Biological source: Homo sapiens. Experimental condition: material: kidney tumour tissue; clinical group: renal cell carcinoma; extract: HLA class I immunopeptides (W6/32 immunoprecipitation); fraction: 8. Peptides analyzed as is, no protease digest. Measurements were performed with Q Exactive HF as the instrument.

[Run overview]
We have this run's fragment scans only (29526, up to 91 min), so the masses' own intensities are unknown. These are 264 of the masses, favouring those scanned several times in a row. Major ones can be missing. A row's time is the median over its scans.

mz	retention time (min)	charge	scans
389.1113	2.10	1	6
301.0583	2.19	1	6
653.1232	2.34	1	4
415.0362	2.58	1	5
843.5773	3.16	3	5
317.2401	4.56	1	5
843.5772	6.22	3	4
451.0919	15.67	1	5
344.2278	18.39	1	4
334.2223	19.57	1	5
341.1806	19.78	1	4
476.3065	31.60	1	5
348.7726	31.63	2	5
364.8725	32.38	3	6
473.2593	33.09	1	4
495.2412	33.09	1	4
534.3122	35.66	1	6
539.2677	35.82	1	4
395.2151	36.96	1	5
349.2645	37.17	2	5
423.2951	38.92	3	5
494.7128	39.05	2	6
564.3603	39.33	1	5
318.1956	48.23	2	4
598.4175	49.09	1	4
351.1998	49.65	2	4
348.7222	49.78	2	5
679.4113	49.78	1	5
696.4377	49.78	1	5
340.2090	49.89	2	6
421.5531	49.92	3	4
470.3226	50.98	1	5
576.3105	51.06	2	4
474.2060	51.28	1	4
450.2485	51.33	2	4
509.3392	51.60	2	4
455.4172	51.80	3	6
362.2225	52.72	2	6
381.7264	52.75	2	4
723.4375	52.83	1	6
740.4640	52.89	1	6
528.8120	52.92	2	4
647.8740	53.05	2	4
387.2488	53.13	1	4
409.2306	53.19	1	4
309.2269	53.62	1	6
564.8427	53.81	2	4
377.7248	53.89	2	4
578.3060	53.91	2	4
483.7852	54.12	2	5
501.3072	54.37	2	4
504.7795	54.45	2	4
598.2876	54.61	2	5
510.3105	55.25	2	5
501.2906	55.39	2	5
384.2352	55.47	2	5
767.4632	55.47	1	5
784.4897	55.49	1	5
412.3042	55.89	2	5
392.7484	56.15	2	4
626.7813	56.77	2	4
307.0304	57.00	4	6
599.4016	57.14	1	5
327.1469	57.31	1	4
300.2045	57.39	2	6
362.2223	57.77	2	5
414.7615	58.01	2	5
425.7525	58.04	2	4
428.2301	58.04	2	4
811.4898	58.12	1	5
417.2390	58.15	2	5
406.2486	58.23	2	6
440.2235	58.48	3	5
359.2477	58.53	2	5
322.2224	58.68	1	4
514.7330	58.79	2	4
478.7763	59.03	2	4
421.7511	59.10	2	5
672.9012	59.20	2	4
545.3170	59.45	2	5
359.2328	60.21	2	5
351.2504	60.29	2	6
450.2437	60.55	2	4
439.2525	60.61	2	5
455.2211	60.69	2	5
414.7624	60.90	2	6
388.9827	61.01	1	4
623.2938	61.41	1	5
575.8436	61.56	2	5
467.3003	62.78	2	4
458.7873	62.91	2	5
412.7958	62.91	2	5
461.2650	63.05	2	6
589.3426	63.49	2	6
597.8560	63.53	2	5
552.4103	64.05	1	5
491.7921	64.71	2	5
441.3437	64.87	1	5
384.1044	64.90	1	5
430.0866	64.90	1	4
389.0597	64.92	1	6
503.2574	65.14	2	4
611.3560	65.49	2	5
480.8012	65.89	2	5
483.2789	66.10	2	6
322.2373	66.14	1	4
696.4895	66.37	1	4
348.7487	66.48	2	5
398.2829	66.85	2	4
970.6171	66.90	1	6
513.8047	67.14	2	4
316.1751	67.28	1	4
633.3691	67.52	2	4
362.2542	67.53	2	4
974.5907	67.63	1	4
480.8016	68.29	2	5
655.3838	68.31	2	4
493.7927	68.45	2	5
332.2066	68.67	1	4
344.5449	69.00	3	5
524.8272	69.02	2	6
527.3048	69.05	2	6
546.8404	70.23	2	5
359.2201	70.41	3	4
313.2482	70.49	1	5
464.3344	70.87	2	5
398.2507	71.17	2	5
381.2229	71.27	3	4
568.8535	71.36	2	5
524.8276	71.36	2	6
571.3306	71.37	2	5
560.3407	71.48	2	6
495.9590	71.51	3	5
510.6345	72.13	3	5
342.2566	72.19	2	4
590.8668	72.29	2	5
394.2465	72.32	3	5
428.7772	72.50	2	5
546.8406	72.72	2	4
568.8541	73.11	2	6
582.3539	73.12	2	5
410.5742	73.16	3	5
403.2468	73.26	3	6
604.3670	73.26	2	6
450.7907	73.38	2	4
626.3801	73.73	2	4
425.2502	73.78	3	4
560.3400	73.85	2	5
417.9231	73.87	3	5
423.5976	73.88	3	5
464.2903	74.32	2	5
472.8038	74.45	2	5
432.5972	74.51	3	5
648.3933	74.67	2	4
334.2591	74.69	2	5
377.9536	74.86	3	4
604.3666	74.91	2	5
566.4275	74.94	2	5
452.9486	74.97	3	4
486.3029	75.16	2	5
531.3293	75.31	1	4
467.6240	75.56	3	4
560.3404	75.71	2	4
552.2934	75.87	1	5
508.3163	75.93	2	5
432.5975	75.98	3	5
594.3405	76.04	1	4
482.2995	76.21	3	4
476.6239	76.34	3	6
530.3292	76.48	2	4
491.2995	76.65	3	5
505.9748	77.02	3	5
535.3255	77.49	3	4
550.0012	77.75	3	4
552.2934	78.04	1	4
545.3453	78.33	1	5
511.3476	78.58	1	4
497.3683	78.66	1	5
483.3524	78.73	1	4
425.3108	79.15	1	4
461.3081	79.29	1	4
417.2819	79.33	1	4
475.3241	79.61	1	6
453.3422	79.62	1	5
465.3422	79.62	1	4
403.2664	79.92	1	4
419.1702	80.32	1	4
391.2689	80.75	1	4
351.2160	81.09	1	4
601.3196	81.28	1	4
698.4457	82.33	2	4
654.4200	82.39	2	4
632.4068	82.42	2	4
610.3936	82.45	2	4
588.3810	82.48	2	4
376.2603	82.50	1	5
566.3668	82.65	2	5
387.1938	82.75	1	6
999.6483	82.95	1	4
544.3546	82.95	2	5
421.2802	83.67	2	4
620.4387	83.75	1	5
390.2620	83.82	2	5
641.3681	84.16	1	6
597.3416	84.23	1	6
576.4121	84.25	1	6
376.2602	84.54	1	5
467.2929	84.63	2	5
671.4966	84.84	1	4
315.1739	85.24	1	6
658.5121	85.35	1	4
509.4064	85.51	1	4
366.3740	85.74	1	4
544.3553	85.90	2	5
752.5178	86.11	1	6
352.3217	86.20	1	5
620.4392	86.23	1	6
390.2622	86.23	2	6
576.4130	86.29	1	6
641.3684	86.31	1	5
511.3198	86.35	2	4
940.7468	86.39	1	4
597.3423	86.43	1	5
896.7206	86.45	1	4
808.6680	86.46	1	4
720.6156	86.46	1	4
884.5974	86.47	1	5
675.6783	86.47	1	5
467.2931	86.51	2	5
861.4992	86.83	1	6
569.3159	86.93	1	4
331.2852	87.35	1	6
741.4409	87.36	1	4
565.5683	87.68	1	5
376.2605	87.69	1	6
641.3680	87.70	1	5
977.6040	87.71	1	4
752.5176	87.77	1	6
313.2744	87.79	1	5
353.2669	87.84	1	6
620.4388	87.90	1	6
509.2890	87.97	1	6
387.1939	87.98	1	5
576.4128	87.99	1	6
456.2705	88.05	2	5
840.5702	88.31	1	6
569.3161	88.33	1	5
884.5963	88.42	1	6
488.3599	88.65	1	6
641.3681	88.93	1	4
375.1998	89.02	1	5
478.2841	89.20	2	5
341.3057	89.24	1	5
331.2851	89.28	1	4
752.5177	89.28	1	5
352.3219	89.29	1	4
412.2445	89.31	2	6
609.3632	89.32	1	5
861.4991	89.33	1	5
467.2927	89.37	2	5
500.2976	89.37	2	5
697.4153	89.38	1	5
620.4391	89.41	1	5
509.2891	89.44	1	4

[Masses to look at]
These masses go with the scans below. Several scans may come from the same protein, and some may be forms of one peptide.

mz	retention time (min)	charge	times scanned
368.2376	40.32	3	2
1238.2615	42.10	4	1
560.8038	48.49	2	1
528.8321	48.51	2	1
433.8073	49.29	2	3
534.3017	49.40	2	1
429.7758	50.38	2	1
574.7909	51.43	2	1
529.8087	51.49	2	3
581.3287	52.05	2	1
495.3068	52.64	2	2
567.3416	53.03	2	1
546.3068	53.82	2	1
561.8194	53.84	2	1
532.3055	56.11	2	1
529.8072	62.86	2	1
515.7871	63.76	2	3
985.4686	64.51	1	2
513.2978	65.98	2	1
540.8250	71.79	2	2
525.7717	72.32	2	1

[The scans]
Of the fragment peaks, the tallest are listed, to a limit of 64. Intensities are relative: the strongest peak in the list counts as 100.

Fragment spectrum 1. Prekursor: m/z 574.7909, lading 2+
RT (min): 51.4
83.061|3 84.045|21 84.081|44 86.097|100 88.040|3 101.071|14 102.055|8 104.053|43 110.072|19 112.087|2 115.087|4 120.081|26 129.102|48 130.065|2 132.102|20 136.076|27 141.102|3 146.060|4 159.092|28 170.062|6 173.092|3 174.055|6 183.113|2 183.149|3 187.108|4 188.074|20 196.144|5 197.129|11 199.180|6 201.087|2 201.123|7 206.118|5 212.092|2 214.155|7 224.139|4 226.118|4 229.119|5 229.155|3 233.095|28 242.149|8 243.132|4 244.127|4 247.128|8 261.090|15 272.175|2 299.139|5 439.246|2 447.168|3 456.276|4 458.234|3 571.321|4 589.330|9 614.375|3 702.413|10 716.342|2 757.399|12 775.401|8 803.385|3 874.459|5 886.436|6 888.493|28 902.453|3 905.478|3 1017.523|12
Assigned peaks:
132.102 → y1 +L
247.128 → y2 +D
589.330 → y5 +RSV
702.413 → y6 +L
888.493 → y7 +W
261.090 → b2 +ME
447.168 → b3 +W
803.385 → b6 +LRS
902.453 → b7 +V
229.119 → y2-H2O
571.321 → y5-H2O
233.095 → a2
874.459 → a7
187.108 → int. SV
458.234 → int. RSVD
84.045 → imm(E-H2O)
86.097 → imm(L/I)
88.040 → imm(D)
102.055 → imm(E)
104.053 → imm(M)
112.087 → imm(R-NH3)
159.092 → imm(W)
Candidates, best first:
- MEWLRSVDL (99%)
From: Liprin-beta-2 (PPFIBP2, Q8ND30) (or a close relative)

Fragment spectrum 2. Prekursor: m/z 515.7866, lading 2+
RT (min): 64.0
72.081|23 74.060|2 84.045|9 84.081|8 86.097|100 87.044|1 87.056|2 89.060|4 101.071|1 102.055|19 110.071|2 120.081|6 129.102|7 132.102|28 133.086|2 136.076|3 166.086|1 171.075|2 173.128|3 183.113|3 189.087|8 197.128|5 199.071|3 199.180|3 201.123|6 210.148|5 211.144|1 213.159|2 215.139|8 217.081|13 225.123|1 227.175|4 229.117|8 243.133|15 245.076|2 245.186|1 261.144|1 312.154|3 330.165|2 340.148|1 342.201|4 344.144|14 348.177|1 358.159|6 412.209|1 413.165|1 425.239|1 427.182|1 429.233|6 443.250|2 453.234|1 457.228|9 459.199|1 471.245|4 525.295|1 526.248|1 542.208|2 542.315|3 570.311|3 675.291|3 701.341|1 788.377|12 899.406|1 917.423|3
Assigned peaks:
132.102 → y1 +L
261.144 → y2 +E
348.177 → y3 +S
229.117 → b2 +VE
344.144 → b3 +D
457.228 → b4 +L
570.311 → b5 +I
243.133 → y2-H2O
330.165 → y3-H2O
443.250 → y4-H2O
201.123 → a2
429.233 → a4
542.315 → a5
189.087 → int. SE-CO
199.071 → int. SE-H2O
199.180 → int. LI-CO
217.081 → int. SE
227.175 → int. LI
245.076 → int. ED
340.148 → int. EDL-H2O
342.201 → int. DLI
358.159 → int. EDL
471.245 → int. EDLI
72.081 → imm(V)
84.045 → imm(E-H2O)
86.097 → imm(L/I)
102.055 → imm(E)
Candidates, best first:
- VEDLIISEL (98%)
From: Inositol monophosphatase 2 (IMPA2, O14732)

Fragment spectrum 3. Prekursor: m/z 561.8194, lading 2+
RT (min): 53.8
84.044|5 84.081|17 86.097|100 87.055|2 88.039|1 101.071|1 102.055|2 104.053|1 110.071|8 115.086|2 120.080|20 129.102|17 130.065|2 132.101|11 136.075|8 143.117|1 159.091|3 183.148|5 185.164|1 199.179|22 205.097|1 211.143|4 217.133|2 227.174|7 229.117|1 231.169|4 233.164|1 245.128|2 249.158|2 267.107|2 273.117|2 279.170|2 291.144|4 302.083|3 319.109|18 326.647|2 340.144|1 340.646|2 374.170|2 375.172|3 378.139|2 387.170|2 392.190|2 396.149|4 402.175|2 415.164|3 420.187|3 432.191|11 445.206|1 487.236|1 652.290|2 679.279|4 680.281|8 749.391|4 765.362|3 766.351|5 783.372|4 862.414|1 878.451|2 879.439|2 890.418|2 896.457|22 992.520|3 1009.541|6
Assigned peaks:
132.101 → y1 +L
749.391 → y6
896.457 → y7 +F
1009.541 → y8 +L
227.174 → b2 +IL
229.117 → y2-NH3
878.451 → y7-H2O
879.439 → y7-NH3
992.520 → y8-NH3
199.179 → a2
84.044 → imm(E-H2O)
86.097 → imm(L/I)
87.055 → imm(N)
102.055 → imm(E)
120.080 → imm(F)
Candidates, best first:
- ILFAREFNL (99%)
From: MOB kinase activator 2 (MOB2, Q70IA6)

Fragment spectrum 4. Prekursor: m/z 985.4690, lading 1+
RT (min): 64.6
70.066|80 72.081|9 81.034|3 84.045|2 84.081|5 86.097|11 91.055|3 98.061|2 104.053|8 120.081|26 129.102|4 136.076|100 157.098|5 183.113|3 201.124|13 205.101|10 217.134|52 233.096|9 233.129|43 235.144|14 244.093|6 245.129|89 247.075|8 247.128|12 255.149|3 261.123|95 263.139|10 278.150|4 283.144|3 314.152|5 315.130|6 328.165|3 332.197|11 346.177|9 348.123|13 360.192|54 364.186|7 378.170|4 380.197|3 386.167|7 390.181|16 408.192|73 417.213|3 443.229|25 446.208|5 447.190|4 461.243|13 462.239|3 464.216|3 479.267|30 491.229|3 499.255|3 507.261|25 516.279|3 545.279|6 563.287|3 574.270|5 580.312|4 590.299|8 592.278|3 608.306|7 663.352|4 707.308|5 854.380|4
Assigned peaks:
247.128 → y2 +DI
378.170 → y3 +M
245.129 → b2 +FP
408.192 → b3 +Y
507.261 → b4 +V
608.306 → b5 +T
854.380 → b7 +MD
590.299 → b5-H2O
217.134 → a2
380.197 → a3
479.267 → a4
580.312 → a5
183.113 → int. VT-H2O
201.124 → int. VT
205.101 → int. TM-CO
233.096 → int. TM
233.129 → int. PY-CO
235.144 → int. YV-CO
247.075 → int. MD
261.123 → int. PY
263.139 → int. YV
346.177 → int. YVT-H2O
348.123 → int. TMD
360.192 → int. PYV
364.186 → int. YVT
447.190 → int. VTMD
461.243 → int. PYVT
592.278 → int. PYVTM
707.308 → int. PYVTMD
70.066 → imm(P)
72.081 → imm(V)
86.097 → imm(L/I)
104.053 → imm(M)
120.081 → imm(F)
136.076 → imm(Y)
Candidates, best first:
- FPYVTMDI (99%)
From: Translocation protein SEC63 homolog (SEC63, Q9UGP8)

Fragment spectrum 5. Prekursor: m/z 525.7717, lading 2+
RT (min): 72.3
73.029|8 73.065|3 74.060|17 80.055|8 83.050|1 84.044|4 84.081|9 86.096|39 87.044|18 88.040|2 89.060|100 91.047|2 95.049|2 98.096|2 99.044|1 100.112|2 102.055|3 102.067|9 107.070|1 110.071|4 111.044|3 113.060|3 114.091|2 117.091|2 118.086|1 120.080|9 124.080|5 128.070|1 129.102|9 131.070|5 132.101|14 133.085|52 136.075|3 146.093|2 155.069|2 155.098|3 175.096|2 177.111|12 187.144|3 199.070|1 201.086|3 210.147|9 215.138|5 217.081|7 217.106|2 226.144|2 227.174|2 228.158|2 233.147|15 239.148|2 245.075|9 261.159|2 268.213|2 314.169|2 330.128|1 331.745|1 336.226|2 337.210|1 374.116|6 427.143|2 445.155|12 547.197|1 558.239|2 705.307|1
Assigned peaks:
132.101 → y1 +L
233.147 → y2 +T
245.075 → b2 +DE
374.116 → b3 +E
445.155 → b4 +A
558.239 → b5 +I
705.307 → b6 +F
114.091 → y1-H2O
215.138 → y2-H2O
427.143 → b4-H2O
88.040 → a1
217.081 → a2
314.169 → int. EAI
330.128 → int. EEA
74.060 → imm(T)
84.044 → imm(E-H2O)
86.096 → imm(L/I)
102.055 → imm(E)
120.080 → imm(F)
Candidates, best first:
- DEEAIFITL (99%)
From: Zinc finger protein 638 (ZNF638, Q14966)

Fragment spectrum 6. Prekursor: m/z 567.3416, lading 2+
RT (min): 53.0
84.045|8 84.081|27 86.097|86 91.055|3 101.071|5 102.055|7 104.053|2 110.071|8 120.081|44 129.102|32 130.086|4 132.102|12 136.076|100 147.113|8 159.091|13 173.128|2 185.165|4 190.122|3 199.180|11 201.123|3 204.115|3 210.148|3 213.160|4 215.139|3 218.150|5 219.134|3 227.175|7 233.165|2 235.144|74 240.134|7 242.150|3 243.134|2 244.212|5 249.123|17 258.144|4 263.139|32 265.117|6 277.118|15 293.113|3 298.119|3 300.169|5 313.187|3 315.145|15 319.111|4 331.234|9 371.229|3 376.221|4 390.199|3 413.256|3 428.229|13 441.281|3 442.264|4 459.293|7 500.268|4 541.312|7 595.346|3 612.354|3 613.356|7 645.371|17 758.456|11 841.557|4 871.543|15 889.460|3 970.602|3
Assigned peaks:
147.113 → y1 +K
218.150 → y2 +A
331.234 → y3 +L
459.293 → y4 +Q
645.371 → y5 +W
758.456 → y6 +L
871.543 → y7 +I
970.602 → y8 +V
263.139 → b2 +YV
376.221 → b3 +I
129.102 → y1-H2O
130.086 → y1-NH3
201.123 → y2-NH3
441.281 → y4-H2O
442.264 → y4-NH3
235.144 → a2
185.165 → int. VI-CO
199.180 → int. IL-CO
213.160 → int. VI
227.175 → int. IL
242.150 → int. QL
300.169 → int. LW
313.187 → int. QLA
315.145 → int. WQ
413.256 → int. ILW
428.229 → int. LWQ
541.312 → int. ILWQ
84.045 → imm(Q-NH3)
84.081 → imm(K-NH3)
86.097 → imm(L/I)
101.071 → imm(Q)
136.076 → imm(Y)
159.091 → imm(W)
Candidates, best first:
- YVILWQLAK (99%)
From: Cohesin subunit SA-2 (STAG2, Q8N3U4)

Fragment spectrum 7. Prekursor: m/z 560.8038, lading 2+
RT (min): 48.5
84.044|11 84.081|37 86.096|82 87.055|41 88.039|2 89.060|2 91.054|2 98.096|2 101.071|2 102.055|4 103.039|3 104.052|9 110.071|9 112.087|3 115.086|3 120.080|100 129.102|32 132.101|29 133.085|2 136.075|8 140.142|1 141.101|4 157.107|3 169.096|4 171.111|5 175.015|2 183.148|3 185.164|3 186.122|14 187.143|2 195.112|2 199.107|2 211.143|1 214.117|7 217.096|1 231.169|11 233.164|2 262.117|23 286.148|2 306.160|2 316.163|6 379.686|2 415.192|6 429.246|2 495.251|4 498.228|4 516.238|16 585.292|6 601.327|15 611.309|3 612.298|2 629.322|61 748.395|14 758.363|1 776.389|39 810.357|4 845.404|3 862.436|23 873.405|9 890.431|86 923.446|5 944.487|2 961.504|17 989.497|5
Assigned peaks:
132.101 → y1 +I
231.169 → y2 +V
286.148 → b2 +RE
415.192 → b3 +E
516.238 → b4 +T
629.322 → b5 +L
776.389 → b6 +F
890.431 → b7 +N
989.497 → b8 +V
495.251 → b8^2
498.228 → b4-H2O
611.309 → b5-H2O
612.298 → b5-NH3
306.160 → b5-H2O^2
873.405 → b7-NH3
601.327 → a5
748.395 → a6
862.436 → a7
961.504 → a8
186.122 → int. NV-CO
214.117 → int. NV
262.117 → int. FN
84.044 → imm(E-H2O)
86.096 → imm(L/I)
87.055 → imm(N)
102.055 → imm(E)
112.087 → imm(R-NH3)
120.080 → imm(F)
Candidates, best first:
- REETLFNVI (99%)
From: Inositol 1,4,5-trisphosphate-gated calcium channel ITPR3 (ITPR3, Q14573)

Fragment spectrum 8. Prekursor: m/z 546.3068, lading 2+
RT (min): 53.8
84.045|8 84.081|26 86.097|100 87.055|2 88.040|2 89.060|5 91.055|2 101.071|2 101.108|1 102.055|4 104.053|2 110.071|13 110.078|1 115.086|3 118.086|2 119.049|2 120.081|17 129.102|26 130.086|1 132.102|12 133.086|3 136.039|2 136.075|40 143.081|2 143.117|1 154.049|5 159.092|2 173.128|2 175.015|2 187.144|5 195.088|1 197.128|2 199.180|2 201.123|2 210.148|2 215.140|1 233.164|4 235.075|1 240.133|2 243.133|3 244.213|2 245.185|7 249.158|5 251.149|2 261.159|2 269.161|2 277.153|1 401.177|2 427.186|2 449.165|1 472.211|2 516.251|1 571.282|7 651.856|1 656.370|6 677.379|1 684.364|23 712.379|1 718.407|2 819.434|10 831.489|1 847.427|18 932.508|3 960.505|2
Assigned peaks:
132.102 → y1 +L
245.185 → y2 +L
401.177 → b3 +RED
472.211 → b4 +A
571.282 → b5 +V
684.364 → b6 +L
847.427 → b7 +Y
960.505 → b8 +L
656.370 → a6
819.434 → a7
249.158 → int. LY-CO
277.153 → int. LY
84.045 → imm(E-H2O)
86.097 → imm(L/I)
88.040 → imm(D)
102.055 → imm(E)
136.075 → imm(Y)
Candidates, best first:
- REDAVLYLL (99%)
From: Tight junction protein 2 (TJP2, Q9UDY2)

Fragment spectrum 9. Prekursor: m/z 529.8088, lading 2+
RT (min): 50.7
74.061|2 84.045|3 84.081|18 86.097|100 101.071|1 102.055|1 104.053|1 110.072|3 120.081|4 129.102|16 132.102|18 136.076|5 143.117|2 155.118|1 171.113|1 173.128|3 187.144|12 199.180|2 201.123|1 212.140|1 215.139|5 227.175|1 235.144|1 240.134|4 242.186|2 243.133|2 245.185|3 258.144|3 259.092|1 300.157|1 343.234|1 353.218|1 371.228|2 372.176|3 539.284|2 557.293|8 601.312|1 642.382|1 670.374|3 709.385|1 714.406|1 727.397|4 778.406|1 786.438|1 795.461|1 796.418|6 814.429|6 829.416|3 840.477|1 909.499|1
Assigned peaks:
132.102 → y1 +L
245.185 → y2 +I
258.144 → b2 +KE
557.293 → b5 +EGI
670.374 → b6 +L
727.397 → b7 +G
814.429 → b8 +S
227.175 → y2-H2O
371.228 → y4-H2O
240.134 → b2-H2O
539.284 → b5-H2O
709.385 → b7-H2O
796.418 → b8-H2O
909.499 → b9-H2O
642.382 → a6
786.438 → a8
143.117 → int. GI-CO
171.113 → int. GI
173.128 → int. SI-CO
201.123 → int. SI
259.092 → int. EE
300.157 → int. EGI
84.045 → imm(E-H2O)
84.081 → imm(K-NH3)
86.097 → imm(L/I)
102.055 → imm(E)
Candidates, best first:
- KEEGILGSIL (99%)
From: Pleckstrin homology domain-containing family A member 5 (PLEKHA5, Q9HAU0)

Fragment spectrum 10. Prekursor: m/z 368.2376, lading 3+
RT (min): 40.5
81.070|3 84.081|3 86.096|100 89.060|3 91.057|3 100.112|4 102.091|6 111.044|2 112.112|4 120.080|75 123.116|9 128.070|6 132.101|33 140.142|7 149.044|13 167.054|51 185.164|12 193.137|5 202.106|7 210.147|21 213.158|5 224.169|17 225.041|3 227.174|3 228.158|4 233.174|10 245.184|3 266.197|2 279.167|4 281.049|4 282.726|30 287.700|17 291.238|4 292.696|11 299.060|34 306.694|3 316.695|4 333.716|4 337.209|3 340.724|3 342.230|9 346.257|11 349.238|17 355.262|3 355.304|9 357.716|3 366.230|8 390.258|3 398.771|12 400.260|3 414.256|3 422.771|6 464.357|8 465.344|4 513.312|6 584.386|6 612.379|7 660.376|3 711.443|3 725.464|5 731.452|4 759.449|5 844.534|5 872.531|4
Assigned peaks:
132.101 → y1 +L
279.167 → y2 +F
513.312 → b4
612.379 → b5 +V
306.694 → b5^2
725.464 → b6 +L
584.386 → a5
84.081 → imm(K-NH3)
86.096 → imm(L/I)
120.080 → imm(F)
Candidates, best first:
- REKVVLVFL (98%)
From: Carboxylesterase 4A (CES4A, Q5XG92)

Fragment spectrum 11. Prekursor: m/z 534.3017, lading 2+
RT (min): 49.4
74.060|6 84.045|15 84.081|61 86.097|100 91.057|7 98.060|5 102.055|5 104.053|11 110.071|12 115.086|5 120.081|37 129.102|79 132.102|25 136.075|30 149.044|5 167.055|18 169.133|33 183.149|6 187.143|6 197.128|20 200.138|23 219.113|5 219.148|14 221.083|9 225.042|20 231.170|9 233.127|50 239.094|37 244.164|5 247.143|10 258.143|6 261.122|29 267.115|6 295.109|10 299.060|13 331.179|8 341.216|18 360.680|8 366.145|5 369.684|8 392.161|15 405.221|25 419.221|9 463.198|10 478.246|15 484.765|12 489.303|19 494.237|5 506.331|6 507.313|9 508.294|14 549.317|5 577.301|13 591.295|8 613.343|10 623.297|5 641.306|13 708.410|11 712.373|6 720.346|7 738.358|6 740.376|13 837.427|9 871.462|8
Assigned peaks:
132.102 → y1 +I
231.170 → y2 +V
506.331 → y4 +KF
708.410 → y6 +MA
484.765 → y8^2 +PY
197.128 → b2 +VP
837.427 → b7
419.221 → b7^2
489.303 → y4-NH3
169.133 → a2
331.179 → int. MAK
366.145 → int. YMA
392.161 → int. PYM
463.198 → int. PYMA
478.246 → int. MAKF
591.295 → int. PYMAK
738.358 → int. PYMAKF
84.081 → imm(K-NH3)
86.097 → imm(L/I)
104.053 → imm(M)
120.081 → imm(F)
136.075 → imm(Y)
Candidates, best first:
- VPYMAKFVI (99%)
From: Ankyrin-1 (ANK1, P16157)

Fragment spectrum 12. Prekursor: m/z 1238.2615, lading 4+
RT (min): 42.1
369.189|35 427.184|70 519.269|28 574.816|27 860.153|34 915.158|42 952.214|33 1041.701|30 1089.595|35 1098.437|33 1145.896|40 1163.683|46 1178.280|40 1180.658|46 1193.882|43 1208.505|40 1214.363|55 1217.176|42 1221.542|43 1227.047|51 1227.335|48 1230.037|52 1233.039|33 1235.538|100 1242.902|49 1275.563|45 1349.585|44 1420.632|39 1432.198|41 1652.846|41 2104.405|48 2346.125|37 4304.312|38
Assigned peaks: no assignments
Candidates, best first: unidentified

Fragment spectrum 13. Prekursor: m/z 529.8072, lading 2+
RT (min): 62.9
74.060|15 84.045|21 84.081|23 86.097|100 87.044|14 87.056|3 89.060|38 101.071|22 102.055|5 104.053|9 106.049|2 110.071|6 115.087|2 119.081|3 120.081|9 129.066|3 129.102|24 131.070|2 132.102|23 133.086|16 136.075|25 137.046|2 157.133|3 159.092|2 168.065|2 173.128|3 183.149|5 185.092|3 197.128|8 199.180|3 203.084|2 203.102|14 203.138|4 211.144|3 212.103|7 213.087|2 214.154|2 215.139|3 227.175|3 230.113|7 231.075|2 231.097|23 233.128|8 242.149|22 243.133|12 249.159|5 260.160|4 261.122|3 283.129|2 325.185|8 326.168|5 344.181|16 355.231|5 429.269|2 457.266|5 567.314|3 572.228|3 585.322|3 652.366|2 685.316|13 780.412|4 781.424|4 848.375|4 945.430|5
Assigned peaks:
132.102 → y1 +L
260.160 → y2 +Q
231.097 → b2 +TE
344.181 → b3 +L
457.266 → b4 +L
585.322 → b5 +Q
242.149 → y2-H2O
243.133 → y2-NH3
213.087 → b2-H2O
326.168 → b3-H2O
567.314 → b5-H2O
74.060 → a1
203.102 → a2
429.269 → a4
355.231 → int. LLQ
84.045 → imm(E-H2O)
86.097 → imm(L/I)
101.071 → imm(Q)
102.055 → imm(E)
Candidates, best first:
- TELLQLTQL (99%)
From: E3 ubiquitin-protein ligase LRSAM1 (LRSAM1, Q6UWE0)

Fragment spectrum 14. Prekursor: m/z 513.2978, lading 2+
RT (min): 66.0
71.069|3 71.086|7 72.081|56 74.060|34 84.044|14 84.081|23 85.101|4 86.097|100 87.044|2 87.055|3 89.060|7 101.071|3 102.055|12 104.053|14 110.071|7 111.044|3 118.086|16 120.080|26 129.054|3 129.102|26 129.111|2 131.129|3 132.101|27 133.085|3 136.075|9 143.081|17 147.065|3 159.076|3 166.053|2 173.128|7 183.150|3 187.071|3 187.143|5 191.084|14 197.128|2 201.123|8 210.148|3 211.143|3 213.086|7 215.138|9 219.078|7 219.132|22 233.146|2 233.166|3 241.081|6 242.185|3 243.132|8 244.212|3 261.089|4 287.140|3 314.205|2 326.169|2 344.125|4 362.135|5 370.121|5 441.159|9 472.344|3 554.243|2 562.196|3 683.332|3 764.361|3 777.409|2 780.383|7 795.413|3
Assigned peaks:
132.101 → y1 +L
472.344 → y4 +KLV
241.081 → b2 +[Gln->pyro-Glu]-QE
370.121 → b3 +E
441.159 → b4 +A
554.243 → b5 +L
795.413 → b7 +KL
777.409 → b7-H2O
84.044 → a1
213.086 → a2
72.081 → imm(V)
84.081 → imm(K-NH3)
86.097 → imm(L/I)
101.071 → imm(Q)
102.055 → imm(E)
Candidates, best first:
- [Gln->pyro-Glu]-QEEALKLVL (99%)
From: Roquin-1 (RC3H1, Q5TC82) (or a close relative)

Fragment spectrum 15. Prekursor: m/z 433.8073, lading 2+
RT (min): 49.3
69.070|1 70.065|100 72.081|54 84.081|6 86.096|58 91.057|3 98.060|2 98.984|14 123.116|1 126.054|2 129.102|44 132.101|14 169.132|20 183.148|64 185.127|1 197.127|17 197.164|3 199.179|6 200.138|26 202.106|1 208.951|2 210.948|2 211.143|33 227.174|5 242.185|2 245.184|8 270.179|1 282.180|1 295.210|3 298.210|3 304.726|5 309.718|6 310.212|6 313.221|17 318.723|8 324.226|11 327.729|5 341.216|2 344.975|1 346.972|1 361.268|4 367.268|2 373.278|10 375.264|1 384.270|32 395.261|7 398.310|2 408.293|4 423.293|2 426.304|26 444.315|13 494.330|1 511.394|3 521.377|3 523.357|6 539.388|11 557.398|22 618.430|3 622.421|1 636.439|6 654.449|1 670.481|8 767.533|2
Assigned peaks:
132.101 → y1 +I
245.184 → y2 +L
373.278 → y3 +K
444.315 → y4 +A
557.398 → y5 +I
670.481 → y6 +I
767.533 → y7 +P
384.270 → y7^2
197.127 → b2 +VP
310.212 → b3 +I
423.293 → b4 +I
494.330 → b5 +A
622.421 → b6 +K
227.174 → y2-H2O
426.304 → y4-H2O
169.132 → a2
183.148 → int. PI-CO
185.127 → int. IA
200.138 → int. AK
211.143 → int. PI
242.185 → int. KL
298.210 → int. IIA
313.221 → int. IAK
324.226 → int. PII
395.261 → int. PIIA
523.357 → int. PIIAK
636.439 → int. PIIAKL
70.065 → imm(P)
72.081 → imm(V)
84.081 → imm(K-NH3)
86.096 → imm(L/I)
Candidates, best first:
- VPIIAKLI (99%)
From: Armadillo repeat-containing X-linked protein 1 (ARMCX1, Q9P291)

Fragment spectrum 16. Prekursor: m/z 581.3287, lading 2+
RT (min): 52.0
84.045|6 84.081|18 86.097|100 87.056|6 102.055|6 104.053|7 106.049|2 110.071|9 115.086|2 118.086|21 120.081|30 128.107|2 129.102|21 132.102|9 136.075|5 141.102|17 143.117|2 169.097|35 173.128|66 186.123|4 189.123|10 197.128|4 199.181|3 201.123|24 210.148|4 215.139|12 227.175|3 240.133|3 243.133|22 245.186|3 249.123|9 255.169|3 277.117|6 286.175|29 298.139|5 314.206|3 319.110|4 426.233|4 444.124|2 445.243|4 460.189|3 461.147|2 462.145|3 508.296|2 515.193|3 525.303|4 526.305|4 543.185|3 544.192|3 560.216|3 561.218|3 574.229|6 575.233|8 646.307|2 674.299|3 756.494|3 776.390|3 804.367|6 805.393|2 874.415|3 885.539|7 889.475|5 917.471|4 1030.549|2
Assigned peaks:
132.102 → y1 +L
245.186 → y2 +L
756.494 → y6
885.539 → y7 +E
277.117 → b2 +FE
917.471 → b7
1030.549 → b8 +L
227.175 → y2-H2O
249.123 → a2
889.475 → a7
84.045 → imm(E-H2O)
86.097 → imm(L/I)
102.055 → imm(E)
120.081 → imm(F)
Candidates, best first:
- FEEIREILL (90%)
From: T-complex protein 11-like protein 2 (TCP11L2, Q8N4U5)

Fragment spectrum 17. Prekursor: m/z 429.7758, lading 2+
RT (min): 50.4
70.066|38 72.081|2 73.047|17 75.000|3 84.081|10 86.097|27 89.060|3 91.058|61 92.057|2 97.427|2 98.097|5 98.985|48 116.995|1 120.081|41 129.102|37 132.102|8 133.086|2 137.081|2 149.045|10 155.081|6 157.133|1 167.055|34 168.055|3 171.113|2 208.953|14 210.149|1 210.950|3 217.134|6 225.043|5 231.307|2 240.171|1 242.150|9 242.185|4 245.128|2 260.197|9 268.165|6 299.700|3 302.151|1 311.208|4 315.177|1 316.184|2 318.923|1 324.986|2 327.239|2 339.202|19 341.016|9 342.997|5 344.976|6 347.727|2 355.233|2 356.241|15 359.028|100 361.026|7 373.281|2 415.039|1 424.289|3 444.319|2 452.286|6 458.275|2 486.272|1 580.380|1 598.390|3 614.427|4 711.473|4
Assigned peaks:
132.102 → y1 +I
260.197 → y2 +K
373.281 → y3 +I
444.319 → y4 +A
614.427 → y6 +GL
711.473 → y7 +P
356.241 → y7^2
245.128 → b2 +FP
302.151 → b3 +G
486.272 → b5 +LA
242.185 → y2-H2O
347.727 → y7-NH3^2
217.134 → a2
458.275 → a5
242.150 → int. GLA
268.165 → int. PGL
339.202 → int. PGLA
355.233 → int. GLAI
452.286 → int. PGLAI
580.380 → int. PGLAIK
70.066 → imm(P)
84.081 → imm(K-NH3)
86.097 → imm(L/I)
120.081 → imm(F)
Candidates, best first:
- FPGLAIKI (99%)
From: Kinesin-like protein KIF2C (KIF2C, Q99661)

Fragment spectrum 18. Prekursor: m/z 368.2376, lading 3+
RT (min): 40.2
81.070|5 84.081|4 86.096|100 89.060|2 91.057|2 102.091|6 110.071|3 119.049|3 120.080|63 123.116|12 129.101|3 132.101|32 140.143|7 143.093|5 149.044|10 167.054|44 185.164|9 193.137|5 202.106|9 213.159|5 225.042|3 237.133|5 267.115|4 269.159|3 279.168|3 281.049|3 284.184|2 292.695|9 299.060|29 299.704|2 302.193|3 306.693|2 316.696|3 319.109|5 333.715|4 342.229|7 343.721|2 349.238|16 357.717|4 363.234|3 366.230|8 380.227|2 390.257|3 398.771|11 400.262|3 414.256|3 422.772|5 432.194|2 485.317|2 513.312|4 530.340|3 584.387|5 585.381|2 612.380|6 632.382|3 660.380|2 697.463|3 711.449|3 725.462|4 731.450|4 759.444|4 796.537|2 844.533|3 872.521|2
Same precursor as scan 10 and at about the same time. Shared peaks include scan 10's b4, b5, b5^2, b6, y1 and y2.
Assigned peaks:
132.101 → y1 +L
279.168 → y2 +F
513.312 → b4
612.380 → b5 +V
306.693 → b5^2
725.462 → b6 +L
363.234 → b6^2
485.317 → a4
584.387 → a5
697.463 → a6
185.164 → int. VL-CO
213.159 → int. VL
84.081 → imm(K-NH3)
86.096 → imm(L/I)
120.080 → imm(F)
Candidates, best first:
- REKVVLVFL (98%)
From: Carboxylesterase 4A (CES4A, Q5XG92)

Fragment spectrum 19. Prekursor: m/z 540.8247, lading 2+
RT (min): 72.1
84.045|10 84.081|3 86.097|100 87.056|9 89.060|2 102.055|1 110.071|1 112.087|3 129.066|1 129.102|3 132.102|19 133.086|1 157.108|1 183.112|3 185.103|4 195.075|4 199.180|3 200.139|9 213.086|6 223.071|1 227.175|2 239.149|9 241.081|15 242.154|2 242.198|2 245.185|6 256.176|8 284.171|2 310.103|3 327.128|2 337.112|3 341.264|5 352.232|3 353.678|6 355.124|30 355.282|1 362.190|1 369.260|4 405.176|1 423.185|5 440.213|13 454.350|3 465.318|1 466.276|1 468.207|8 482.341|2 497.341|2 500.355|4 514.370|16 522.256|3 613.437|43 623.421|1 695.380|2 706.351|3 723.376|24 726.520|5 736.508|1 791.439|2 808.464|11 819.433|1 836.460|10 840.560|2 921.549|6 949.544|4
Assigned peaks:
132.102 → y1 +L
245.185 → y2 +L
514.370 → y4 +RI
613.437 → y5 +V
726.520 → y6 +I
840.560 → y7 +N
241.081 → b2 +[Gln->pyro-Glu]-QE
355.124 → b3 +N
468.207 → b4 +I
723.376 → b6 +VR
362.190 → b6^2
836.460 → b7 +I
949.544 → b8 +L
227.175 → y2-H2O
497.341 → y4-NH3
223.071 → b2-H2O
337.112 → b3-H2O
706.351 → b6-NH3
353.678 → b6-NH3^2
819.433 → b7-NH3
84.045 → a1
213.086 → a2
327.128 → a3
440.213 → a4
695.380 → a6
808.464 → a7
921.549 → a8
256.176 → int. VR
369.260 → int. IVR
482.341 → int. IVRI
86.097 → imm(L/I)
87.056 → imm(N)
102.055 → imm(E)
112.087 → imm(R-NH3)
Candidates, best first:
- [Gln->pyro-Glu]-QENIVRILL (99%)
From: Receptor-interacting serine/threonine-protein kinase 4 (RIPK4, P57078)

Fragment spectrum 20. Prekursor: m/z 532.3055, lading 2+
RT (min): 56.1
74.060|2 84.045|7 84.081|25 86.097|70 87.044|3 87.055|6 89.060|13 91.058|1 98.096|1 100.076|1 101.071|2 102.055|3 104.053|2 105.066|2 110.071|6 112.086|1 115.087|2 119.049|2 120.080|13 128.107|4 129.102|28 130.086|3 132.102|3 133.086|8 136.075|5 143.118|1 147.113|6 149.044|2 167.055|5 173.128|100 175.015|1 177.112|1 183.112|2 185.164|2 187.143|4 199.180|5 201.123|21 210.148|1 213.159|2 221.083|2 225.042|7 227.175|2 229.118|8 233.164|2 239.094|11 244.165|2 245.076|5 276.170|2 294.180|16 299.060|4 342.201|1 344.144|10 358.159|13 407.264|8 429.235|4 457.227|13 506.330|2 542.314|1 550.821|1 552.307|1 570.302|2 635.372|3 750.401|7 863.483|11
Assigned peaks:
147.113 → y1 +K
294.180 → y2 +F
407.264 → y3 +I
506.330 → y4 +V
635.372 → y5 +E
750.401 → y6 +D
863.483 → y7 +L
201.123 → b2 +SI
429.235 → b4 +LD
129.102 → y1-H2O
130.086 → y1-NH3
276.170 → y2-H2O
183.112 → b2-H2O
173.128 → a2
185.164 → int. VI-CO
199.180 → int. IL-CO
213.159 → int. VI
227.175 → int. IL
229.118 → int. LD
245.076 → int. DE
342.201 → int. ILD
344.144 → int. DEV
358.159 → int. LDE
457.227 → int. LDEV
84.045 → imm(E-H2O)
84.081 → imm(K-NH3)
86.097 → imm(L/I)
102.055 → imm(E)
120.080 → imm(F)
Candidates, best first:
- SILDEVIFK (99%)
From: IQ calmodulin-binding motif-containing protein 1 (IQCB1, Q15051)

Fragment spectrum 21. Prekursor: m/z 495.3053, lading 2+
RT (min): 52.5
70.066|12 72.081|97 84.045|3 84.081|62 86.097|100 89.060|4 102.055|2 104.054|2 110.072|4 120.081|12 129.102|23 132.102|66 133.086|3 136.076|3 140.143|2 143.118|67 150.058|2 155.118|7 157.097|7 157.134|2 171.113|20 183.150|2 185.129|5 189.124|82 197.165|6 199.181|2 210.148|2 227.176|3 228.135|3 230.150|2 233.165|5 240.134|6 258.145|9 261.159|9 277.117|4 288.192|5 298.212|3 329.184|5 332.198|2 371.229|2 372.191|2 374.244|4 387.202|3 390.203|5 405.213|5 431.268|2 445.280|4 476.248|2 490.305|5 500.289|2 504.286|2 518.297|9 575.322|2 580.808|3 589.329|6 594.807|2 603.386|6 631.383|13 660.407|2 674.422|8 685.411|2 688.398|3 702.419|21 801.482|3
Assigned peaks:
132.102 → y1 +L
189.124 → y2 +G
288.192 → y3 +V
258.145 → b2 +KE
405.213 → b3 +F
518.297 → b4 +L
631.383 → b5 +I
702.419 → b6 +A
801.482 → b7 +V
171.113 → y2-H2O
240.134 → b2-H2O
387.202 → b3-H2O
500.289 → b4-H2O
230.150 → a2
490.305 → a4
603.386 → a5
674.422 → a6
129.102 → int. VG-CO
157.097 → int. VG
157.134 → int. IA-CO
185.129 → int. IA
199.181 → int. LI-CO
227.176 → int. LI
228.135 → int. AVG
233.165 → int. FL-CO
261.159 → int. FL
277.117 → int. EF
298.212 → int. LIA
372.191 → int. EFL-H2O
374.244 → int. FLI
390.203 → int. EFL
445.280 → int. FLIA
72.081 → imm(V)
84.045 → imm(E-H2O)
84.081 → imm(K-NH3)
86.097 → imm(L/I)
102.055 → imm(E)
120.081 → imm(F)
Candidates, best first:
- KEFLIAVGL (99%)
From: Autophagy-related protein 2 homolog B (ATG2B, Q96BY7)

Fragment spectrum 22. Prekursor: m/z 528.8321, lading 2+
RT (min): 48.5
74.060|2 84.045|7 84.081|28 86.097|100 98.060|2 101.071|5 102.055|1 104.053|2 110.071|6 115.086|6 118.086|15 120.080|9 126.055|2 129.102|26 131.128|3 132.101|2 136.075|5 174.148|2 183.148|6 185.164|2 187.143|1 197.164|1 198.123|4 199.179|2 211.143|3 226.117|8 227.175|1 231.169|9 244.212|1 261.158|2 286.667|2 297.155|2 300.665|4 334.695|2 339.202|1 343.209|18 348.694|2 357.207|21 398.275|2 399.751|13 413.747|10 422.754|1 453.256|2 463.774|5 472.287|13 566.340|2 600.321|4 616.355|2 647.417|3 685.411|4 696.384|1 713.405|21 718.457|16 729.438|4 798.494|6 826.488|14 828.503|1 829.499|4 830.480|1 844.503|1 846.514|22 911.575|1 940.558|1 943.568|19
Assigned peaks:
118.086 → y1 +V
231.169 → y2 +L
647.417 → y5 +RFL
718.457 → y6 +A
846.514 → y7 +Q
943.568 → y8 +P
472.287 → y8^2
211.143 → b2 +IP
339.202 → b3 +Q
566.340 → b5 +AR
713.405 → b6 +F
357.207 → b6^2
826.488 → b7 +L
413.747 → b7^2
463.774 → y8-NH3^2
696.384 → b6-NH3
348.694 → b6-NH3^2
183.148 → a2
685.411 → a6
798.494 → a7
198.123 → int. PQ-CO
199.179 → int. LL-CO
226.117 → int. PQ
227.175 → int. LL
261.158 → int. FL
297.155 → int. PQA
453.256 → int. PQAR
600.321 → int. PQARF
84.045 → imm(Q-NH3)
86.097 → imm(L/I)
101.071 → imm(Q)
120.080 → imm(F)
Candidates, best first:
- IPQARFLLV (99%)
From: E3 ubiquitin-protein ligase HERC2 (HERC2, O95714)

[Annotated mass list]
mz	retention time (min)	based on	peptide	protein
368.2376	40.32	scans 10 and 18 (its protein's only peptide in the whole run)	REKVVLVFL	CES4A (rests on one peptide)
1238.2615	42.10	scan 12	unknown	-
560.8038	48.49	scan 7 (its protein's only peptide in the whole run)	REETLFNVI	ITPR3 (rests on one peptide)
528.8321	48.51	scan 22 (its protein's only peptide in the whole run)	IPQARFLLV	HERC2 (rests on one peptide)
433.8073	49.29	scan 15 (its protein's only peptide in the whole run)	VPIIAKLI	ARMCX1 (rests on one peptide)
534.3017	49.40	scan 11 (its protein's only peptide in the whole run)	VPYMAKFVI	ANK1 (rests on one peptide)
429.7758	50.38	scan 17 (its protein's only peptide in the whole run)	FPGLAIKI	KIF2C (rests on one peptide)
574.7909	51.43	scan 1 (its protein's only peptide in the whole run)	MEWLRSVDL	PPFIBP2 (or a close relative) (rests on one peptide)
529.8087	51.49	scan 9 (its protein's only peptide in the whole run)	KEEGILGSIL	PLEKHA5 (rests on one peptide)
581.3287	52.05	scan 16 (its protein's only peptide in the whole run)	FEEIREILL	TCP11L2 (rests on one peptide)
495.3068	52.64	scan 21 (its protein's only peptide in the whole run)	KEFLIAVGL	ATG2B (rests on one peptide)
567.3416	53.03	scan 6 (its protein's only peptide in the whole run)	YVILWQLAK	STAG2 (rests on one peptide)
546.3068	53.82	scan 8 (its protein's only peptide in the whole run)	REDAVLYLL	TJP2 (rests on one peptide)
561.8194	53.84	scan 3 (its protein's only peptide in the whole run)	ILFAREFNL	MOB2 (rests on one peptide)
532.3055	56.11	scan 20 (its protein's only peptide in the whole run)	SILDEVIFK	IQCB1 (rests on one peptide)
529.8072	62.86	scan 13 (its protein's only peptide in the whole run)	TELLQLTQL	LRSAM1 (rests on one peptide)
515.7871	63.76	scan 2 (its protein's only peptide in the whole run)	VEDLIISEL	IMPA2 (rests on one peptide)
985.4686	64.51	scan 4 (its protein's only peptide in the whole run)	FPYVTMDI	SEC63 (rests on one peptide)
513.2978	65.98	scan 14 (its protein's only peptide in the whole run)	[Gln->pyro-Glu]-QEEALKLVL	RC3H1 (or a close relative) (rests on one peptide)
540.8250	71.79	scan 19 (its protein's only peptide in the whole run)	[Gln->pyro-Glu]-QENIVRILL	RIPK4 (rests on one peptide)
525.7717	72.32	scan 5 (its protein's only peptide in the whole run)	DEEAIFITL	ZNF638 (rests on one peptide)